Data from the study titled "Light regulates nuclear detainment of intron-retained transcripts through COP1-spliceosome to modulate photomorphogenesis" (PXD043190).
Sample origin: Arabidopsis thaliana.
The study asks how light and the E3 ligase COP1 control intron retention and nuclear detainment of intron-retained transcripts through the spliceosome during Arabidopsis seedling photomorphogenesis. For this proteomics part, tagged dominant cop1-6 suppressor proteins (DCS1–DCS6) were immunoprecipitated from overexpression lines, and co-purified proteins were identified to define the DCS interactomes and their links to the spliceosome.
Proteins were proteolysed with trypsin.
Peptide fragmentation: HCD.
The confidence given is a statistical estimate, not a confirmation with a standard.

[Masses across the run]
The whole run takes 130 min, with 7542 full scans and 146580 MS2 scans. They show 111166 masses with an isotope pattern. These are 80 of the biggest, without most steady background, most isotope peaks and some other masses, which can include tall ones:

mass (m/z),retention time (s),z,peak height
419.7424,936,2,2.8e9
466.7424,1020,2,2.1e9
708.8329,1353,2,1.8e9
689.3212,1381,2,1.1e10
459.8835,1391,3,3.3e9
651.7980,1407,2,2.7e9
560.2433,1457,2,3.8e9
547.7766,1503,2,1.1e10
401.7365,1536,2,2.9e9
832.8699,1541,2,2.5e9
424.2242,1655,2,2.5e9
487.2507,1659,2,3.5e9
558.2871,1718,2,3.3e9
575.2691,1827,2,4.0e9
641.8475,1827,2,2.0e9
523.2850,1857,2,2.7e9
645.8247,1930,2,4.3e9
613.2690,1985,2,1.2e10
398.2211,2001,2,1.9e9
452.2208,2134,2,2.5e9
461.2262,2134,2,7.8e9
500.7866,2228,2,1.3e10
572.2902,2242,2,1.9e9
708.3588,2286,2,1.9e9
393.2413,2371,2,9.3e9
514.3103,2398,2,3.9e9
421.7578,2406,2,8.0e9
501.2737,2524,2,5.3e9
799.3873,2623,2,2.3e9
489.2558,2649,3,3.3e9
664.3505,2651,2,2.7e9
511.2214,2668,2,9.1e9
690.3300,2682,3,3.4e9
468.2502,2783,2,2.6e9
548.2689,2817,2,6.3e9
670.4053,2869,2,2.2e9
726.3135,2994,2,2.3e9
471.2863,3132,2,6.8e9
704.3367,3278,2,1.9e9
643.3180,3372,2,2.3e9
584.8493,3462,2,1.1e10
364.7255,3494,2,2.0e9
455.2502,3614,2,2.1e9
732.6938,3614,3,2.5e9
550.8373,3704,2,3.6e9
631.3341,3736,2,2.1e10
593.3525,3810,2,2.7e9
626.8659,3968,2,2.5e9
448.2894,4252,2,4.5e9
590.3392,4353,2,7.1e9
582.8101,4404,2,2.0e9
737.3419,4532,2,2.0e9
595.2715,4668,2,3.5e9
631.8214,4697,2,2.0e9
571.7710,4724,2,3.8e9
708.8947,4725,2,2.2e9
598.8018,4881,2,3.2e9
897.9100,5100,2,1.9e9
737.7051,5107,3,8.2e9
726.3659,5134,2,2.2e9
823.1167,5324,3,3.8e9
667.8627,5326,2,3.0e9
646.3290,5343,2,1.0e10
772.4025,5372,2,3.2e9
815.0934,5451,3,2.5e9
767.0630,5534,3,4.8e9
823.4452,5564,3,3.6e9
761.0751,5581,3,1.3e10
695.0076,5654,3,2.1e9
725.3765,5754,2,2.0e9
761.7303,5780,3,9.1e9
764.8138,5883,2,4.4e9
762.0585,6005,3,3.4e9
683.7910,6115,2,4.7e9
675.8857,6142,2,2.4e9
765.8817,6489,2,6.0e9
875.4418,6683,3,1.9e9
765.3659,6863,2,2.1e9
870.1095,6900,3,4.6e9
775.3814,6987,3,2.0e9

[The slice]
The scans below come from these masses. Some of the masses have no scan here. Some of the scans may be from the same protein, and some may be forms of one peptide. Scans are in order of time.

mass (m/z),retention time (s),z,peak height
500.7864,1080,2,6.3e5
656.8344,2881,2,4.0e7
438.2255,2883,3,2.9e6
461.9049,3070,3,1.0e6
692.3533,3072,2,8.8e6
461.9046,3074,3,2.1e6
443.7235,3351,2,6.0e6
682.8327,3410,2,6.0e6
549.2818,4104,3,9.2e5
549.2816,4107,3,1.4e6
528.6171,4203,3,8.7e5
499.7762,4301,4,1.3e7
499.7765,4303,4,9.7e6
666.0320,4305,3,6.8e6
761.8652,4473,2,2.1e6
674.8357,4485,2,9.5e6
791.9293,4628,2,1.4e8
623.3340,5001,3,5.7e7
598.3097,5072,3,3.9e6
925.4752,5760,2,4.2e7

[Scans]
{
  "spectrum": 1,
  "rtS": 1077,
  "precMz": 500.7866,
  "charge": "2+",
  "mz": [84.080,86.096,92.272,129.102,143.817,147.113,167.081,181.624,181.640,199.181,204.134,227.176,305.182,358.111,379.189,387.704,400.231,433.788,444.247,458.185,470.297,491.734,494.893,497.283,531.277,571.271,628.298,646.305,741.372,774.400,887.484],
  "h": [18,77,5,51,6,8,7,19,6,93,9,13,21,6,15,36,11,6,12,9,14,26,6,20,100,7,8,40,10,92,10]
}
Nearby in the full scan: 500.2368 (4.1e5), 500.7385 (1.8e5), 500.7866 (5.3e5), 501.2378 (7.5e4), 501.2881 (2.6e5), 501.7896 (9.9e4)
Proposed peptide: LIKDPETGK
Confidence in the match: near certain, 99%
Other contenders: none found
From: Large ribosomal subunit protein uL6z/uL6y (RPL9B, P49209)
Matched peaks: imm K-NH3 (84.080), imm L/I (86.096), y1-H2O (129.102), y1 (147.113), a2 (199.181), y2 (204.134), b2 (227.176), y3 (305.182), y7-NH3++ (379.189), y7++ (387.704), y8++ (444.247), b4 (470.297), y5 (531.277), y6-H2O (628.298), y6 (646.305), y7 (774.400), y8 (887.484)

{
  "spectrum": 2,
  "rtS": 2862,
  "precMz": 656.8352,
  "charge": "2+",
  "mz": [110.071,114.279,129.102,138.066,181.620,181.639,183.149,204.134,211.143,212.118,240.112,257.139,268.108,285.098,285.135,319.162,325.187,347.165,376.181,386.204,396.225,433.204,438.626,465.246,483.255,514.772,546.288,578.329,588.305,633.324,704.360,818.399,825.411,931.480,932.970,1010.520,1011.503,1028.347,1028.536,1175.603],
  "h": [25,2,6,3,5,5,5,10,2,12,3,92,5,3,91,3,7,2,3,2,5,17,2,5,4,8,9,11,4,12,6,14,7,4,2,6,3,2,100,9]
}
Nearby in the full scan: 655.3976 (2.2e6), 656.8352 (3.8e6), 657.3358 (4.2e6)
Proposed peptide: HFPINASIGGDGK
Confidence in the match: near certain, 99%
Other contenders: none found
From: Large ribosomal subunit protein uL6z/uL6y (RPL9B, P49209)
Matched peaks: imm H (110.071), y1-H2O (129.102), int(PI-CO) (183.149), y2 (204.134), int(PI) (211.143), a2 (257.139), b2 (285.135), y3 (319.162), int(PIN) (325.187), y4 (376.181), int(INAS) (386.204), int(PINA) (396.225), y5 (433.204), int(PINAS) (483.255), y11++ (514.772), y6 (546.288), y12++ (588.305), y7 (633.324), y8 (704.360), y9 (818.399), y10 (931.480), y11-H2O (1010.520), y11-NH3 (1011.503), y11 (1028.536), y12 (1175.603)

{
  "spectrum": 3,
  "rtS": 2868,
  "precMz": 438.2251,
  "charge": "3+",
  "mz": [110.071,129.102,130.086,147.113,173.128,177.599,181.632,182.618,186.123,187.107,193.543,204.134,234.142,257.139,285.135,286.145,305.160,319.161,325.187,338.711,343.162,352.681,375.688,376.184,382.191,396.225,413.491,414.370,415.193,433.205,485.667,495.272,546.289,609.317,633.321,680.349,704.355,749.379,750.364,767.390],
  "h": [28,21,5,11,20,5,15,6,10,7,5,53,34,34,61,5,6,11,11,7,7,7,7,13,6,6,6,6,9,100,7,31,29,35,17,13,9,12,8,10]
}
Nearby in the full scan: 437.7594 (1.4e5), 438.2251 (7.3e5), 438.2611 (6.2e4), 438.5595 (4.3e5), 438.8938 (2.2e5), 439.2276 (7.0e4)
Same neutral mass as scan 2, in a different charge state and at about the same time. Shared peaks include scan 2's b2, y2, y3, y4, y5, y6, y7 and y8.
Proposed peptide: HFPINASIGGDGK
Confidence in the match: near certain, 99%
Other contenders: none found
From: Large ribosomal subunit protein uL6z/uL6y (RPL9B, P49209)
Matched peaks: imm H (110.071), y1-H2O (129.102), y1-NH3 (130.086), y1 (147.113), y2-H2O (186.123), y2-NH3 (187.107), y2 (204.134), a2 (257.139), b2 (285.135), b5++ (305.160), y3 (319.161), int(PIN) (325.187), int(IGGD) (343.162), y8++ (352.681), y4 (376.184), b3 (382.191), int(PINA) (396.225), y5-H2O (415.193), y5 (433.205), b4 (495.272), y6 (546.289), b5 (609.317), y7 (633.321), b6 (680.349), y8 (704.355), b7-H2O (749.379), b7-NH3 (750.364), b7 (767.390)

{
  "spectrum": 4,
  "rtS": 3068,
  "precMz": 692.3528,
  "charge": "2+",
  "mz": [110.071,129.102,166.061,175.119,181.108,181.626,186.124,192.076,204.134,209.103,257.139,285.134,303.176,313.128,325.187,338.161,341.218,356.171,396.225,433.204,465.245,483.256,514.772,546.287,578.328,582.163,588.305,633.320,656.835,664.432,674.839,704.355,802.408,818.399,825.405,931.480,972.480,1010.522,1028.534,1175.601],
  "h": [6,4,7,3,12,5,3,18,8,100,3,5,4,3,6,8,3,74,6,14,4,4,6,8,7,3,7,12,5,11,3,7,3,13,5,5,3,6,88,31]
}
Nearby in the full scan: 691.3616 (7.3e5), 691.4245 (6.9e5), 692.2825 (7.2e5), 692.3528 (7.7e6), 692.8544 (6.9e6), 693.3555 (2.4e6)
Relative to scan 2, this peptide measures about 71.04 Da heavier. Recurring here: that scan's y7, y8, y9, y10, y11, y11++, y12 and y12++. Shifted by that mass: scan 2's b2 to 356.171 (b3 here).
Proposed peptide: AHFPINASIGGDGK
Confidence in the match: near certain, 99%
Other contenders: none found
From: Large ribosomal subunit protein uL6z/uL6y (RPL9B, P49209)
Matched peaks: imm H (110.071), y1-H2O (129.102), a2 (181.108), y2-H2O (186.124), y2 (204.134), b2 (209.103), int(HF-CO) (257.139), int(HF) (285.134), int(PIN) (325.187), b3-H2O (338.161), b3 (356.171), int(PINA) (396.225), y5 (433.204), int(PINAS) (483.256), y11++ (514.772), y6 (546.287), y12++ (588.305), y7 (633.320), y13++ (656.835), y8 (704.355), y9 (818.399), y10 (931.480), y11-H2O (1010.522), y11 (1028.534), y12 (1175.601)

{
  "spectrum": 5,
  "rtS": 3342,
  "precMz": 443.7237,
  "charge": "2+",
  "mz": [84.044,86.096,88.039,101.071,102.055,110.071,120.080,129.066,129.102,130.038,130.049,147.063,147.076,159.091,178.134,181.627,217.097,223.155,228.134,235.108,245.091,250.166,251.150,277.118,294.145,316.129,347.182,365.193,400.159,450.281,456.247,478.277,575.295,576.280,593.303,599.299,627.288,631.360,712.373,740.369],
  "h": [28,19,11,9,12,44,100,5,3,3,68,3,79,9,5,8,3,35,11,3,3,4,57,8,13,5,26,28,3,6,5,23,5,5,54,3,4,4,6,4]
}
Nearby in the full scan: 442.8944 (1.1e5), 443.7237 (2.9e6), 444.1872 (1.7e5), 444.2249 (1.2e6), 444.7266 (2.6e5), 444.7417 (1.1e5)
Proposed peptide: HLNLDFQ
Confidence in the match: near certain, 98%
Other contenders: none found
From: Large ribosomal subunit protein uL6z/uL6y (RPL9B, P49209) (or a close relative)
Matched peaks: imm Q-NH3 (84.044), imm L/I (86.096), imm D (88.039), imm Q (101.071), imm H (110.071), imm F (120.080), y1-H2O (129.066), y1-NH3 (130.049), y1 (147.076), a2 (223.155), int(LN) (228.134), b2 (251.150), y2-NH3 (277.118), y2 (294.145), b3-H2O (347.182), b3 (365.193), a4 (450.281), int(LNLD) (456.247), b4 (478.277), b5-H2O (575.295), b5-NH3 (576.280), b5 (593.303), a6 (712.373), b6 (740.369)

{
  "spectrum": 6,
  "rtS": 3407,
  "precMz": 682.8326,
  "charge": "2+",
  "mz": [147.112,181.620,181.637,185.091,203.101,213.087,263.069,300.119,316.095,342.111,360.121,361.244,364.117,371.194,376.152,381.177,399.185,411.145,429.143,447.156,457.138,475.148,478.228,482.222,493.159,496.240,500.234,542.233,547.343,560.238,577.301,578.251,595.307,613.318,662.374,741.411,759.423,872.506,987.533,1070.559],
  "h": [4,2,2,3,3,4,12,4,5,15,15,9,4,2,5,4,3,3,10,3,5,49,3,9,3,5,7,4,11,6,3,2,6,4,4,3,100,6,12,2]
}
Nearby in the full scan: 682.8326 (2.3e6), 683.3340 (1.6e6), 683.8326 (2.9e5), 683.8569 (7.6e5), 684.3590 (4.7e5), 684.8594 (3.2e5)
Proposed peptide: ETM[Oxidation]DIPDSVTIK
Confidence in the match: near certain, 99%
Other contenders: none found
From: Large ribosomal subunit protein uL6z/uL6y (RPL9B, P49209)
Matched peaks: y1 (147.112), a2 (203.101), b2-H2O (213.087), int(M[Oxidation]D) (263.069), int(PDS) (300.119), b3-H2O (360.121), y3 (361.244), int(TM[Oxidation]D) (364.117), int(M[Oxidation]DI) (376.152), int(PDSV) (399.185), b4-H2O (475.148), b4 (493.159), int(PDSVT) (500.234), y5 (547.343), int(PDSVTI) (613.318), y6 (662.374), y7-H2O (741.411), y7 (759.423), y8 (872.506), y9 (987.533)

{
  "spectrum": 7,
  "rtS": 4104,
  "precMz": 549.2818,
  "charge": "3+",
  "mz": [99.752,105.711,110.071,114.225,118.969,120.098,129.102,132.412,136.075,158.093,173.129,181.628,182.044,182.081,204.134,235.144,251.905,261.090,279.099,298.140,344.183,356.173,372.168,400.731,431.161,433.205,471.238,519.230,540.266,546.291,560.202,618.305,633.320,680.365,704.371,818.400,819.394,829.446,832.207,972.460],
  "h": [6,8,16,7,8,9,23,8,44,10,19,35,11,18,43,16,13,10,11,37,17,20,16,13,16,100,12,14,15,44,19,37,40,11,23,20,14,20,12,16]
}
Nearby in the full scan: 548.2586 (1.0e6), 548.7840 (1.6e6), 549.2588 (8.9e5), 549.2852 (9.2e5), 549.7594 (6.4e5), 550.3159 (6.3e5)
Against scan 4, the neutral mass is about 262.13 Da heavier. Shared peaks include that scan's y2, y5, y6, y7 and y9. Moved by the same mass: scan 4's b2 to 471.238 (b4 here), b3 to 618.305 (b5 here).
Proposed peptide: VYAHFPINASIGGDGK
Confidence in the match: near certain, 99%
Other contenders: none found
From: Large ribosomal subunit protein uL6z/uL6y (RPL9B, P49209)
Matched peaks: imm H (110.071), y1-H2O (129.102), imm Y (136.075), y2 (204.134), a2 (235.144), int(AHF) (356.173), int(YAH) (372.168), y5 (433.205), b4 (471.238), y6 (546.291), b5 (618.305), y7 (633.320), y9 (818.400)

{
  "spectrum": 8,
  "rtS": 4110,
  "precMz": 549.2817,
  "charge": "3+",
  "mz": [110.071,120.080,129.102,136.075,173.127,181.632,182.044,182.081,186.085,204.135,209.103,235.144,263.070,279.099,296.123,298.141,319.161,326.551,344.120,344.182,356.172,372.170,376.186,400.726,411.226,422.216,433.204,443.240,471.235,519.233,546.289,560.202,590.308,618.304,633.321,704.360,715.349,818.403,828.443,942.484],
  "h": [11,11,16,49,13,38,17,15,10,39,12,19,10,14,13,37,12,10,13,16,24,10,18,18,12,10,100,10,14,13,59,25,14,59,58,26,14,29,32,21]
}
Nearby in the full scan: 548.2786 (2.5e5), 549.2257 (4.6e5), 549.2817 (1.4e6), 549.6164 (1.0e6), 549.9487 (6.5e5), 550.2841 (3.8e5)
Same precursor as scan 7 and at about the same time. Recurring here: scan 7's b4, b5, y2, y5, y6, y7 and y9.
Proposed peptide: VYAHFPINASIGGDGK
Confidence in the match: near certain, 99%
Other contenders: none found
From: Large ribosomal subunit protein uL6z/uL6y (RPL9B, P49209)
Matched peaks: imm H (110.071), imm F (120.080), y1-H2O (129.102), imm Y (136.075), int(NA) (186.085), y2 (204.135), int(AH) (209.103), a2 (235.144), y3 (319.161), int(AHF) (356.172), int(YAH) (372.170), y4 (376.186), y5 (433.204), a4 (443.240), b4 (471.235), int(YAHF) (519.233), y6 (546.289), a5 (590.308), b5 (618.304), y7 (633.321), y8 (704.360), y9 (818.403), b7 (828.443), b8 (942.484)

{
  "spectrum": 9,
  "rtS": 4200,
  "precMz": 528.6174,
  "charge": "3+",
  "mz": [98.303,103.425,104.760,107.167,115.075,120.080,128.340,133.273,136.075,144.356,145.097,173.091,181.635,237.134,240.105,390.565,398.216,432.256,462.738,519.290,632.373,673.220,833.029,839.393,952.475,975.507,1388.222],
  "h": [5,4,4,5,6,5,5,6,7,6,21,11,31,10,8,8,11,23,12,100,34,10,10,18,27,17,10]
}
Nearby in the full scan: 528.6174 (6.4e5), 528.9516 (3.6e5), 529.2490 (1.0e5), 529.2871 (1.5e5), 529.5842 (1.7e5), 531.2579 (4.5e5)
Proposed peptide: TALSHVDN[Deamidated]LISGVTR
Confidence in the match: very likely, 90%
Other contenders: none found
From: Large ribosomal subunit protein uL6z/uL6y (RPL9B, P49209)
Matched peaks: a2 (145.097), b2 (173.091), int(HV) (237.134), y4 (432.256), y5 (519.290), y6 (632.373), b8 (839.393), b9 (952.475), y9 (975.507)

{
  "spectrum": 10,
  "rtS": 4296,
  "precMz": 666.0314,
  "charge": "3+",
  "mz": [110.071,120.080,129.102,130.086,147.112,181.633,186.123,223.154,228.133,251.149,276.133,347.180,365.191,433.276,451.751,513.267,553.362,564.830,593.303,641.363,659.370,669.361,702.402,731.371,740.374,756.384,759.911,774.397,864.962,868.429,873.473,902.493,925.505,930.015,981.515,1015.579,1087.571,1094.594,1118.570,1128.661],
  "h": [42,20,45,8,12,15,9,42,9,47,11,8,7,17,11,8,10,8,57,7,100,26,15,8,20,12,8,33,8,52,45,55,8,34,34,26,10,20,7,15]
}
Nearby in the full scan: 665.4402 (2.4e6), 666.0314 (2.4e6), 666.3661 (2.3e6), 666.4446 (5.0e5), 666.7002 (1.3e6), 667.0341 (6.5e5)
Against scan 5, the neutral mass is about 1109.64 Da heavier. Shared peaks include scan 5's b2, b3, b5 and b6.
Proposed peptide: HLNLDFQLIKDPETGKK
Confidence in the match: near certain, 99%
Other contenders: none found
From: Large ribosomal subunit protein uL6z/uL6y (RPL9B, P49209)
Matched peaks: imm H (110.071), imm F (120.080), y1-H2O (129.102), y1-NH3 (130.086), y1 (147.112), int(GK) (186.123), a2 (223.154), int(LN) (228.133), b2 (251.149), int(FQ) (276.133), b3-H2O (347.180), b3 (365.191), y4 (433.276), y8++ (451.751), int(PETGK) (513.267), y10++ (564.830), b5 (593.303), y6-H2O (641.363), y6 (659.370), b11++ (669.361), y12++ (702.402), b6 (740.374), y7-H2O (756.384), y13++ (759.911), y7 (774.397), y15-NH3++ (864.962), b7 (868.429), y15++ (873.473), y8 (902.493), y16++ (930.015), b8 (981.515), y9 (1015.579), b9 (1094.594), y10 (1128.661)

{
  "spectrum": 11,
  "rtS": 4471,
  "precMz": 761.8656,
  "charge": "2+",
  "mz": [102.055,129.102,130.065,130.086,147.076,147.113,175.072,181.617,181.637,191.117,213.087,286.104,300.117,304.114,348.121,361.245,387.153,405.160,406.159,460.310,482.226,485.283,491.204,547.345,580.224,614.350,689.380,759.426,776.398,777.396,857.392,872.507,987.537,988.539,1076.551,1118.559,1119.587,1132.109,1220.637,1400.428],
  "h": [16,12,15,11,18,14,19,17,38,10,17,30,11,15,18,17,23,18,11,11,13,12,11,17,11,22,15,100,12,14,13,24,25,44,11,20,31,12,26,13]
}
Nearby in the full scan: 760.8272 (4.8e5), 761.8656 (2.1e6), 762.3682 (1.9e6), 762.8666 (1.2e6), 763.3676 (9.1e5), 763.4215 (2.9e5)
Relative to scan 6, the neutral mass is about 158.07 Da heavier. Recurring here: scan 6's y1, y3, y5, y7, y8 and y9.
Proposed peptide: SSETMDIPDSVTIK
Confidence in the match: near certain, 99%
Other contenders: none found
From: Large ribosomal subunit protein uL6z/uL6y (RPL9B, P49209)
Matched peaks: imm E (102.055), y1-H2O (129.102), y1-NH3 (130.086), a2 (147.076), y1 (147.113), b2 (175.072), int(PD) (213.087), b3-H2O (286.104), int(PDS) (300.117), b3 (304.114), int(TMD) (348.121), y3 (361.245), b4-H2O (387.153), b4 (405.160), y4 (460.310), y5 (547.345), y7 (759.426), y8 (872.507), y9 (987.537)

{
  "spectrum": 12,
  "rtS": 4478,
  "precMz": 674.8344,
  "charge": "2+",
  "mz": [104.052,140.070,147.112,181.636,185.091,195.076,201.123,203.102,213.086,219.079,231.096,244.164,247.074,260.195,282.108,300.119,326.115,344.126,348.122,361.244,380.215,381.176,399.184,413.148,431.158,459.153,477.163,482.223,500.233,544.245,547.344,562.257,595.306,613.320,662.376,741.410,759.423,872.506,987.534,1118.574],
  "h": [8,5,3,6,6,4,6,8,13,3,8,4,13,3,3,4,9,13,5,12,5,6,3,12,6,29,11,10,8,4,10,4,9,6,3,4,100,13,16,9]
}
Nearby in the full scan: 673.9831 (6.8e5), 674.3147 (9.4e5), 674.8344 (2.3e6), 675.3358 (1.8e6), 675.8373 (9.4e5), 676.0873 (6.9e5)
Relative to scan 6, the neutral mass is about 16.00 Da lighter. The peaks in common include that scan's y1, y3, y5, y6, y7, y8 and y9. Moved by the same mass: that scan's b4 to 477.163.
Proposed peptide: ETMDIPDSVTIK
Confidence in the match: near certain, 99%
Other contenders: none found
From: Large ribosomal subunit protein uL6z/uL6y (RPL9B, P49209)
Matched peaks: imm M (104.052), y1 (147.112), int(VT) (201.123), a2 (203.102), b2-H2O (213.086), int(MD-CO) (219.079), b2 (231.096), int(MD) (247.074), y2 (260.195), int(PDS-H2O) (282.108), int(PDS) (300.119), b3-H2O (344.126), int(TMD) (348.122), y3 (361.244), y7++ (380.215), int(PDSV) (399.184), b4-H2O (459.153), b4 (477.163), int(PDSVT) (500.233), y5 (547.344), int(PDSVTI) (613.320), y6 (662.376), y7-H2O (741.410), y7 (759.423), y8 (872.506), y9 (987.534), y10 (1118.574)

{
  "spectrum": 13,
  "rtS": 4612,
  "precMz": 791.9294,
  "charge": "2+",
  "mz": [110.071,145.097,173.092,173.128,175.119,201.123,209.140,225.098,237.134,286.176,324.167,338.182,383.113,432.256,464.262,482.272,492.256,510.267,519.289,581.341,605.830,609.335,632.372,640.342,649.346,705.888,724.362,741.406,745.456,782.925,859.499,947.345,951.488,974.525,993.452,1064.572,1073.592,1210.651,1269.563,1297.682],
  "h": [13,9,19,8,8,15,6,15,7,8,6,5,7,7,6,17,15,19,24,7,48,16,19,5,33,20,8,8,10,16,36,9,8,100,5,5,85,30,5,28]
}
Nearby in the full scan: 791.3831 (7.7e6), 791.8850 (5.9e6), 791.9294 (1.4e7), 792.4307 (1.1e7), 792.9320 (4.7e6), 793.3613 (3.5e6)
Against scan 9, this peptide measures about 0.99 Da lighter. The peaks in common include that scan's b2, y4, y5 and y6. Shifted by that mass: scan 9's b9 to 951.488, y9 to 974.525.
Proposed peptide: TALSHVDNLISGVTR
Confidence in the match: near certain, 99%
Other contenders: none found
From: Large ribosomal subunit protein uL6z/uL6y (RPL9B, P49209)
Matched peaks: imm H (110.071), a2 (145.097), b2 (173.092), int(LS-CO) (173.128), y1 (175.119), int(LS) (201.123), int(HV-CO) (209.140), int(SH) (225.098), int(HV) (237.134), b3 (286.176), int(SHV) (324.167), int(LSH) (338.182), y4 (432.256), a5 (482.272), b5-H2O (492.256), b5 (510.267), y5 (519.289), a6 (581.341), y11++ (605.830), b6 (609.335), y6 (632.372), y12-H2O++ (640.342), y12++ (649.346), y13++ (705.888), b7 (724.362), y14++ (741.406), y7 (745.456), p-H2O++ (782.925), y8 (859.499), b9 (951.488), y9 (974.525), b10 (1064.572), y10 (1073.592), y11 (1210.651), y12 (1297.682)

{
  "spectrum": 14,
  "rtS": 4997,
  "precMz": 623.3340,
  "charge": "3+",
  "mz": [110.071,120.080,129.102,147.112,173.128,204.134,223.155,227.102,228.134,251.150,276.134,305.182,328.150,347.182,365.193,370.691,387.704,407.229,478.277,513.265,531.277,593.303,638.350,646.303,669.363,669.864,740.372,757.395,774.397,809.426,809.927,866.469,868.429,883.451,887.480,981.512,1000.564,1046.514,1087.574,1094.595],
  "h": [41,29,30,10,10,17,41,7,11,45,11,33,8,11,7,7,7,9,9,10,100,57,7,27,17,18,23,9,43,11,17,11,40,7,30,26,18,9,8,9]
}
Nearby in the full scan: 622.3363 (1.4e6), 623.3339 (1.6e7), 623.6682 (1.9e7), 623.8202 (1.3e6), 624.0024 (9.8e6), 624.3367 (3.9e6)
Relative to scan 10, the neutral mass is about 128.09 Da lighter. Shared peaks include scan 10's b3, b5, b6, b7, b8, b9, b11++ and y1. Shifted by that mass, divided by the ion's charge: that scan's y4 to 305.182 (y3 here), y6 to 531.277 (y5 here), y7 to 646.303 (y6 here), y8 to 774.397 (y7 here), y8++ to 387.704 (y7++ here).
Proposed peptide: HLNLDFQLIKDPETGK
Confidence in the match: near certain, 99%
Other contenders: none found
From: Large ribosomal subunit protein uL6z/uL6y (RPL9B, P49209)
Matched peaks: imm H (110.071), imm F (120.080), y1-H2O (129.102), y1 (147.112), y2 (204.134), a2 (223.155), int(PE) (227.102), int(LN) (228.134), b2 (251.150), int(FQ) (276.134), y3 (305.182), int(PET) (328.150), b3-H2O (347.182), b3 (365.193), b6++ (370.691), y7++ (387.704), b4 (478.277), y5-H2O (513.265), y5 (531.277), b5 (593.303), y11++ (638.350), y6 (646.303), b11++ (669.363), b11++ M+1 (669.864), b6 (740.372), y7 (774.397), y14++ (809.426), y14++ M+1 (809.927), b7 (868.429), y8 (887.480), b8 (981.512), y9 (1000.564), b9 (1094.595)

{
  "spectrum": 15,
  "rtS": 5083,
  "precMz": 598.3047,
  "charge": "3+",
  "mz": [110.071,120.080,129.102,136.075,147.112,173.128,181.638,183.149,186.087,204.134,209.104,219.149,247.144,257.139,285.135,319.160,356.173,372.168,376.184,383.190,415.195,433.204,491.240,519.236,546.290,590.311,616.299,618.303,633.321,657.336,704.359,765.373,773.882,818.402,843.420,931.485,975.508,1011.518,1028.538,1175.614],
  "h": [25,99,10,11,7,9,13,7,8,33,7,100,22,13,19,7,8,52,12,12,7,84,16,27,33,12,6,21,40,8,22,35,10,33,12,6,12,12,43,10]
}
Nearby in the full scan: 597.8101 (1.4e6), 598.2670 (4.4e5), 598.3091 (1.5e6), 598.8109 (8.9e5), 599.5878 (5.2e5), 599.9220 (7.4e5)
Against scan 7, this peptide measures about 147.07 Da heavier. Recurring here: that scan's y2, y5, y6, y7 and y9. Moved by the same mass: scan 7's b4 to 618.303 (b5 here), b5 to 765.373 (b6 here).
Proposed peptide: FVYAHFPINASIGGDGK
Confidence in the match: near certain, 99%
Other contenders: none found
From: Large ribosomal subunit protein uL6z/uL6y (RPL9B, P49209)
Matched peaks: imm H (110.071), imm F (120.080), y1-H2O (129.102), imm Y (136.075), y1 (147.112), int(NA) (186.087), y2 (204.134), int(AH) (209.104), a2 (219.149), b2 (247.144), int(HF-CO) (257.139), int(HF) (285.135), y3 (319.160), int(AHF) (356.173), int(YAH) (372.168), y4 (376.184), b6++ (383.190), y5-H2O (415.195), y5 (433.204), int(YAHF) (519.236), y6 (546.290), a5 (590.311), y7-NH3 (616.299), b5 (618.303), y7 (633.321), y8 (704.359), b6 (765.373), y15++ (773.882), y9 (818.402), y10 (931.485), b8 (975.508), y11-NH3 (1011.518), y11 (1028.538), y12 (1175.614)

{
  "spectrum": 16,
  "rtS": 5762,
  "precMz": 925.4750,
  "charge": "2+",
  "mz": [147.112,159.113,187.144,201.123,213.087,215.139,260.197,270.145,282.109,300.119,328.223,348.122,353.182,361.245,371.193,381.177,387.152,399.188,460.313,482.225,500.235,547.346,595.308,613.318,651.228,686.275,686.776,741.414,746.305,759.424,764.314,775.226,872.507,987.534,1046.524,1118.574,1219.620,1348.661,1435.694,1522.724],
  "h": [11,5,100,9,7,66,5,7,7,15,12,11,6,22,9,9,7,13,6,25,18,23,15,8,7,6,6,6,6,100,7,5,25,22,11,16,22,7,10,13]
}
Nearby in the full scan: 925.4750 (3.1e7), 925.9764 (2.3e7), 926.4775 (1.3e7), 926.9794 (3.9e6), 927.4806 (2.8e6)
Relative to scan 11, this peptide measures about 327.22 Da heavier. Shared peaks include that scan's y1, y3, y4, y5, y7, y8 and y9.
Proposed peptide: TILSSETMDIPDSVTIK
Confidence in the match: near certain, 99%
Other contenders: none found
From: Large ribosomal subunit protein uL6z/uL6y (RPL9B, P49209)
Matched peaks: y1 (147.112), a2 (187.144), int(LS) (201.123), int(PD) (213.087), b2 (215.139), y2 (260.197), int(PDS-H2O) (282.109), int(PDS) (300.119), b3 (328.223), int(TMD) (348.122), y3 (361.245), int(PDSV) (399.188), y4 (460.313), int(PDSVT) (500.235), y5 (547.346), b6-H2O (613.318), y7-H2O (741.414), y7 (759.424), y8 (872.507), y9 (987.534), y10 (1118.574), y11 (1219.620), y12 (1348.661), y13 (1435.694), y14 (1522.724)

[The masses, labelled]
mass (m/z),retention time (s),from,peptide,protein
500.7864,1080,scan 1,LIKDPETGK,RPL9B
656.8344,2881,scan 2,HFPINASIGGDGK,RPL9B
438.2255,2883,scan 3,HFPINASIGGDGK,RPL9B
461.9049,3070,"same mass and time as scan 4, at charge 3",AHFPINASIGGDGK,RPL9B
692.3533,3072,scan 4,AHFPINASIGGDGK,RPL9B
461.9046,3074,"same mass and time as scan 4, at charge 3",AHFPINASIGGDGK,RPL9B
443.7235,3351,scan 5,HLNLDFQ,RPL9B (or a close relative)
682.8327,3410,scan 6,ETM[Oxidation]DIPDSVTIK,RPL9B
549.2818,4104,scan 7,VYAHFPINASIGGDGK,RPL9B
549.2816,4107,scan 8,VYAHFPINASIGGDGK,RPL9B
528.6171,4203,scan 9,TALSHVDN[Deamidated]LISGVTR,RPL9B
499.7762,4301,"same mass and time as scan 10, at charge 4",HLNLDFQLIKDPETGKK,RPL9B
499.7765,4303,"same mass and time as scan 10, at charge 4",HLNLDFQLIKDPETGKK,RPL9B
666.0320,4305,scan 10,HLNLDFQLIKDPETGKK,RPL9B
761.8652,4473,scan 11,SSETMDIPDSVTIK,RPL9B
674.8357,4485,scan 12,ETMDIPDSVTIK,RPL9B
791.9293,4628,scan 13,TALSHVDNLISGVTR,RPL9B
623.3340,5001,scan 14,HLNLDFQLIKDPETGK,RPL9B
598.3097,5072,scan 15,FVYAHFPINASIGGDGK,RPL9B
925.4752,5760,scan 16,TILSSETMDIPDSVTIK,RPL9B

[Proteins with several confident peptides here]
- Scans 1, 2, 3, 4, 5, 6, 7, 8, 9, 10, 11, 12, 13, 14, 15 and 16: 12 peptides of Large ribosomal subunit protein uL6z/uL6y (RPL9B, P49209). These scans cover residues 3-19, 40-56, 75-89 and 97-113 of its 194 residues. 1 of the peptides could also come from a close relative.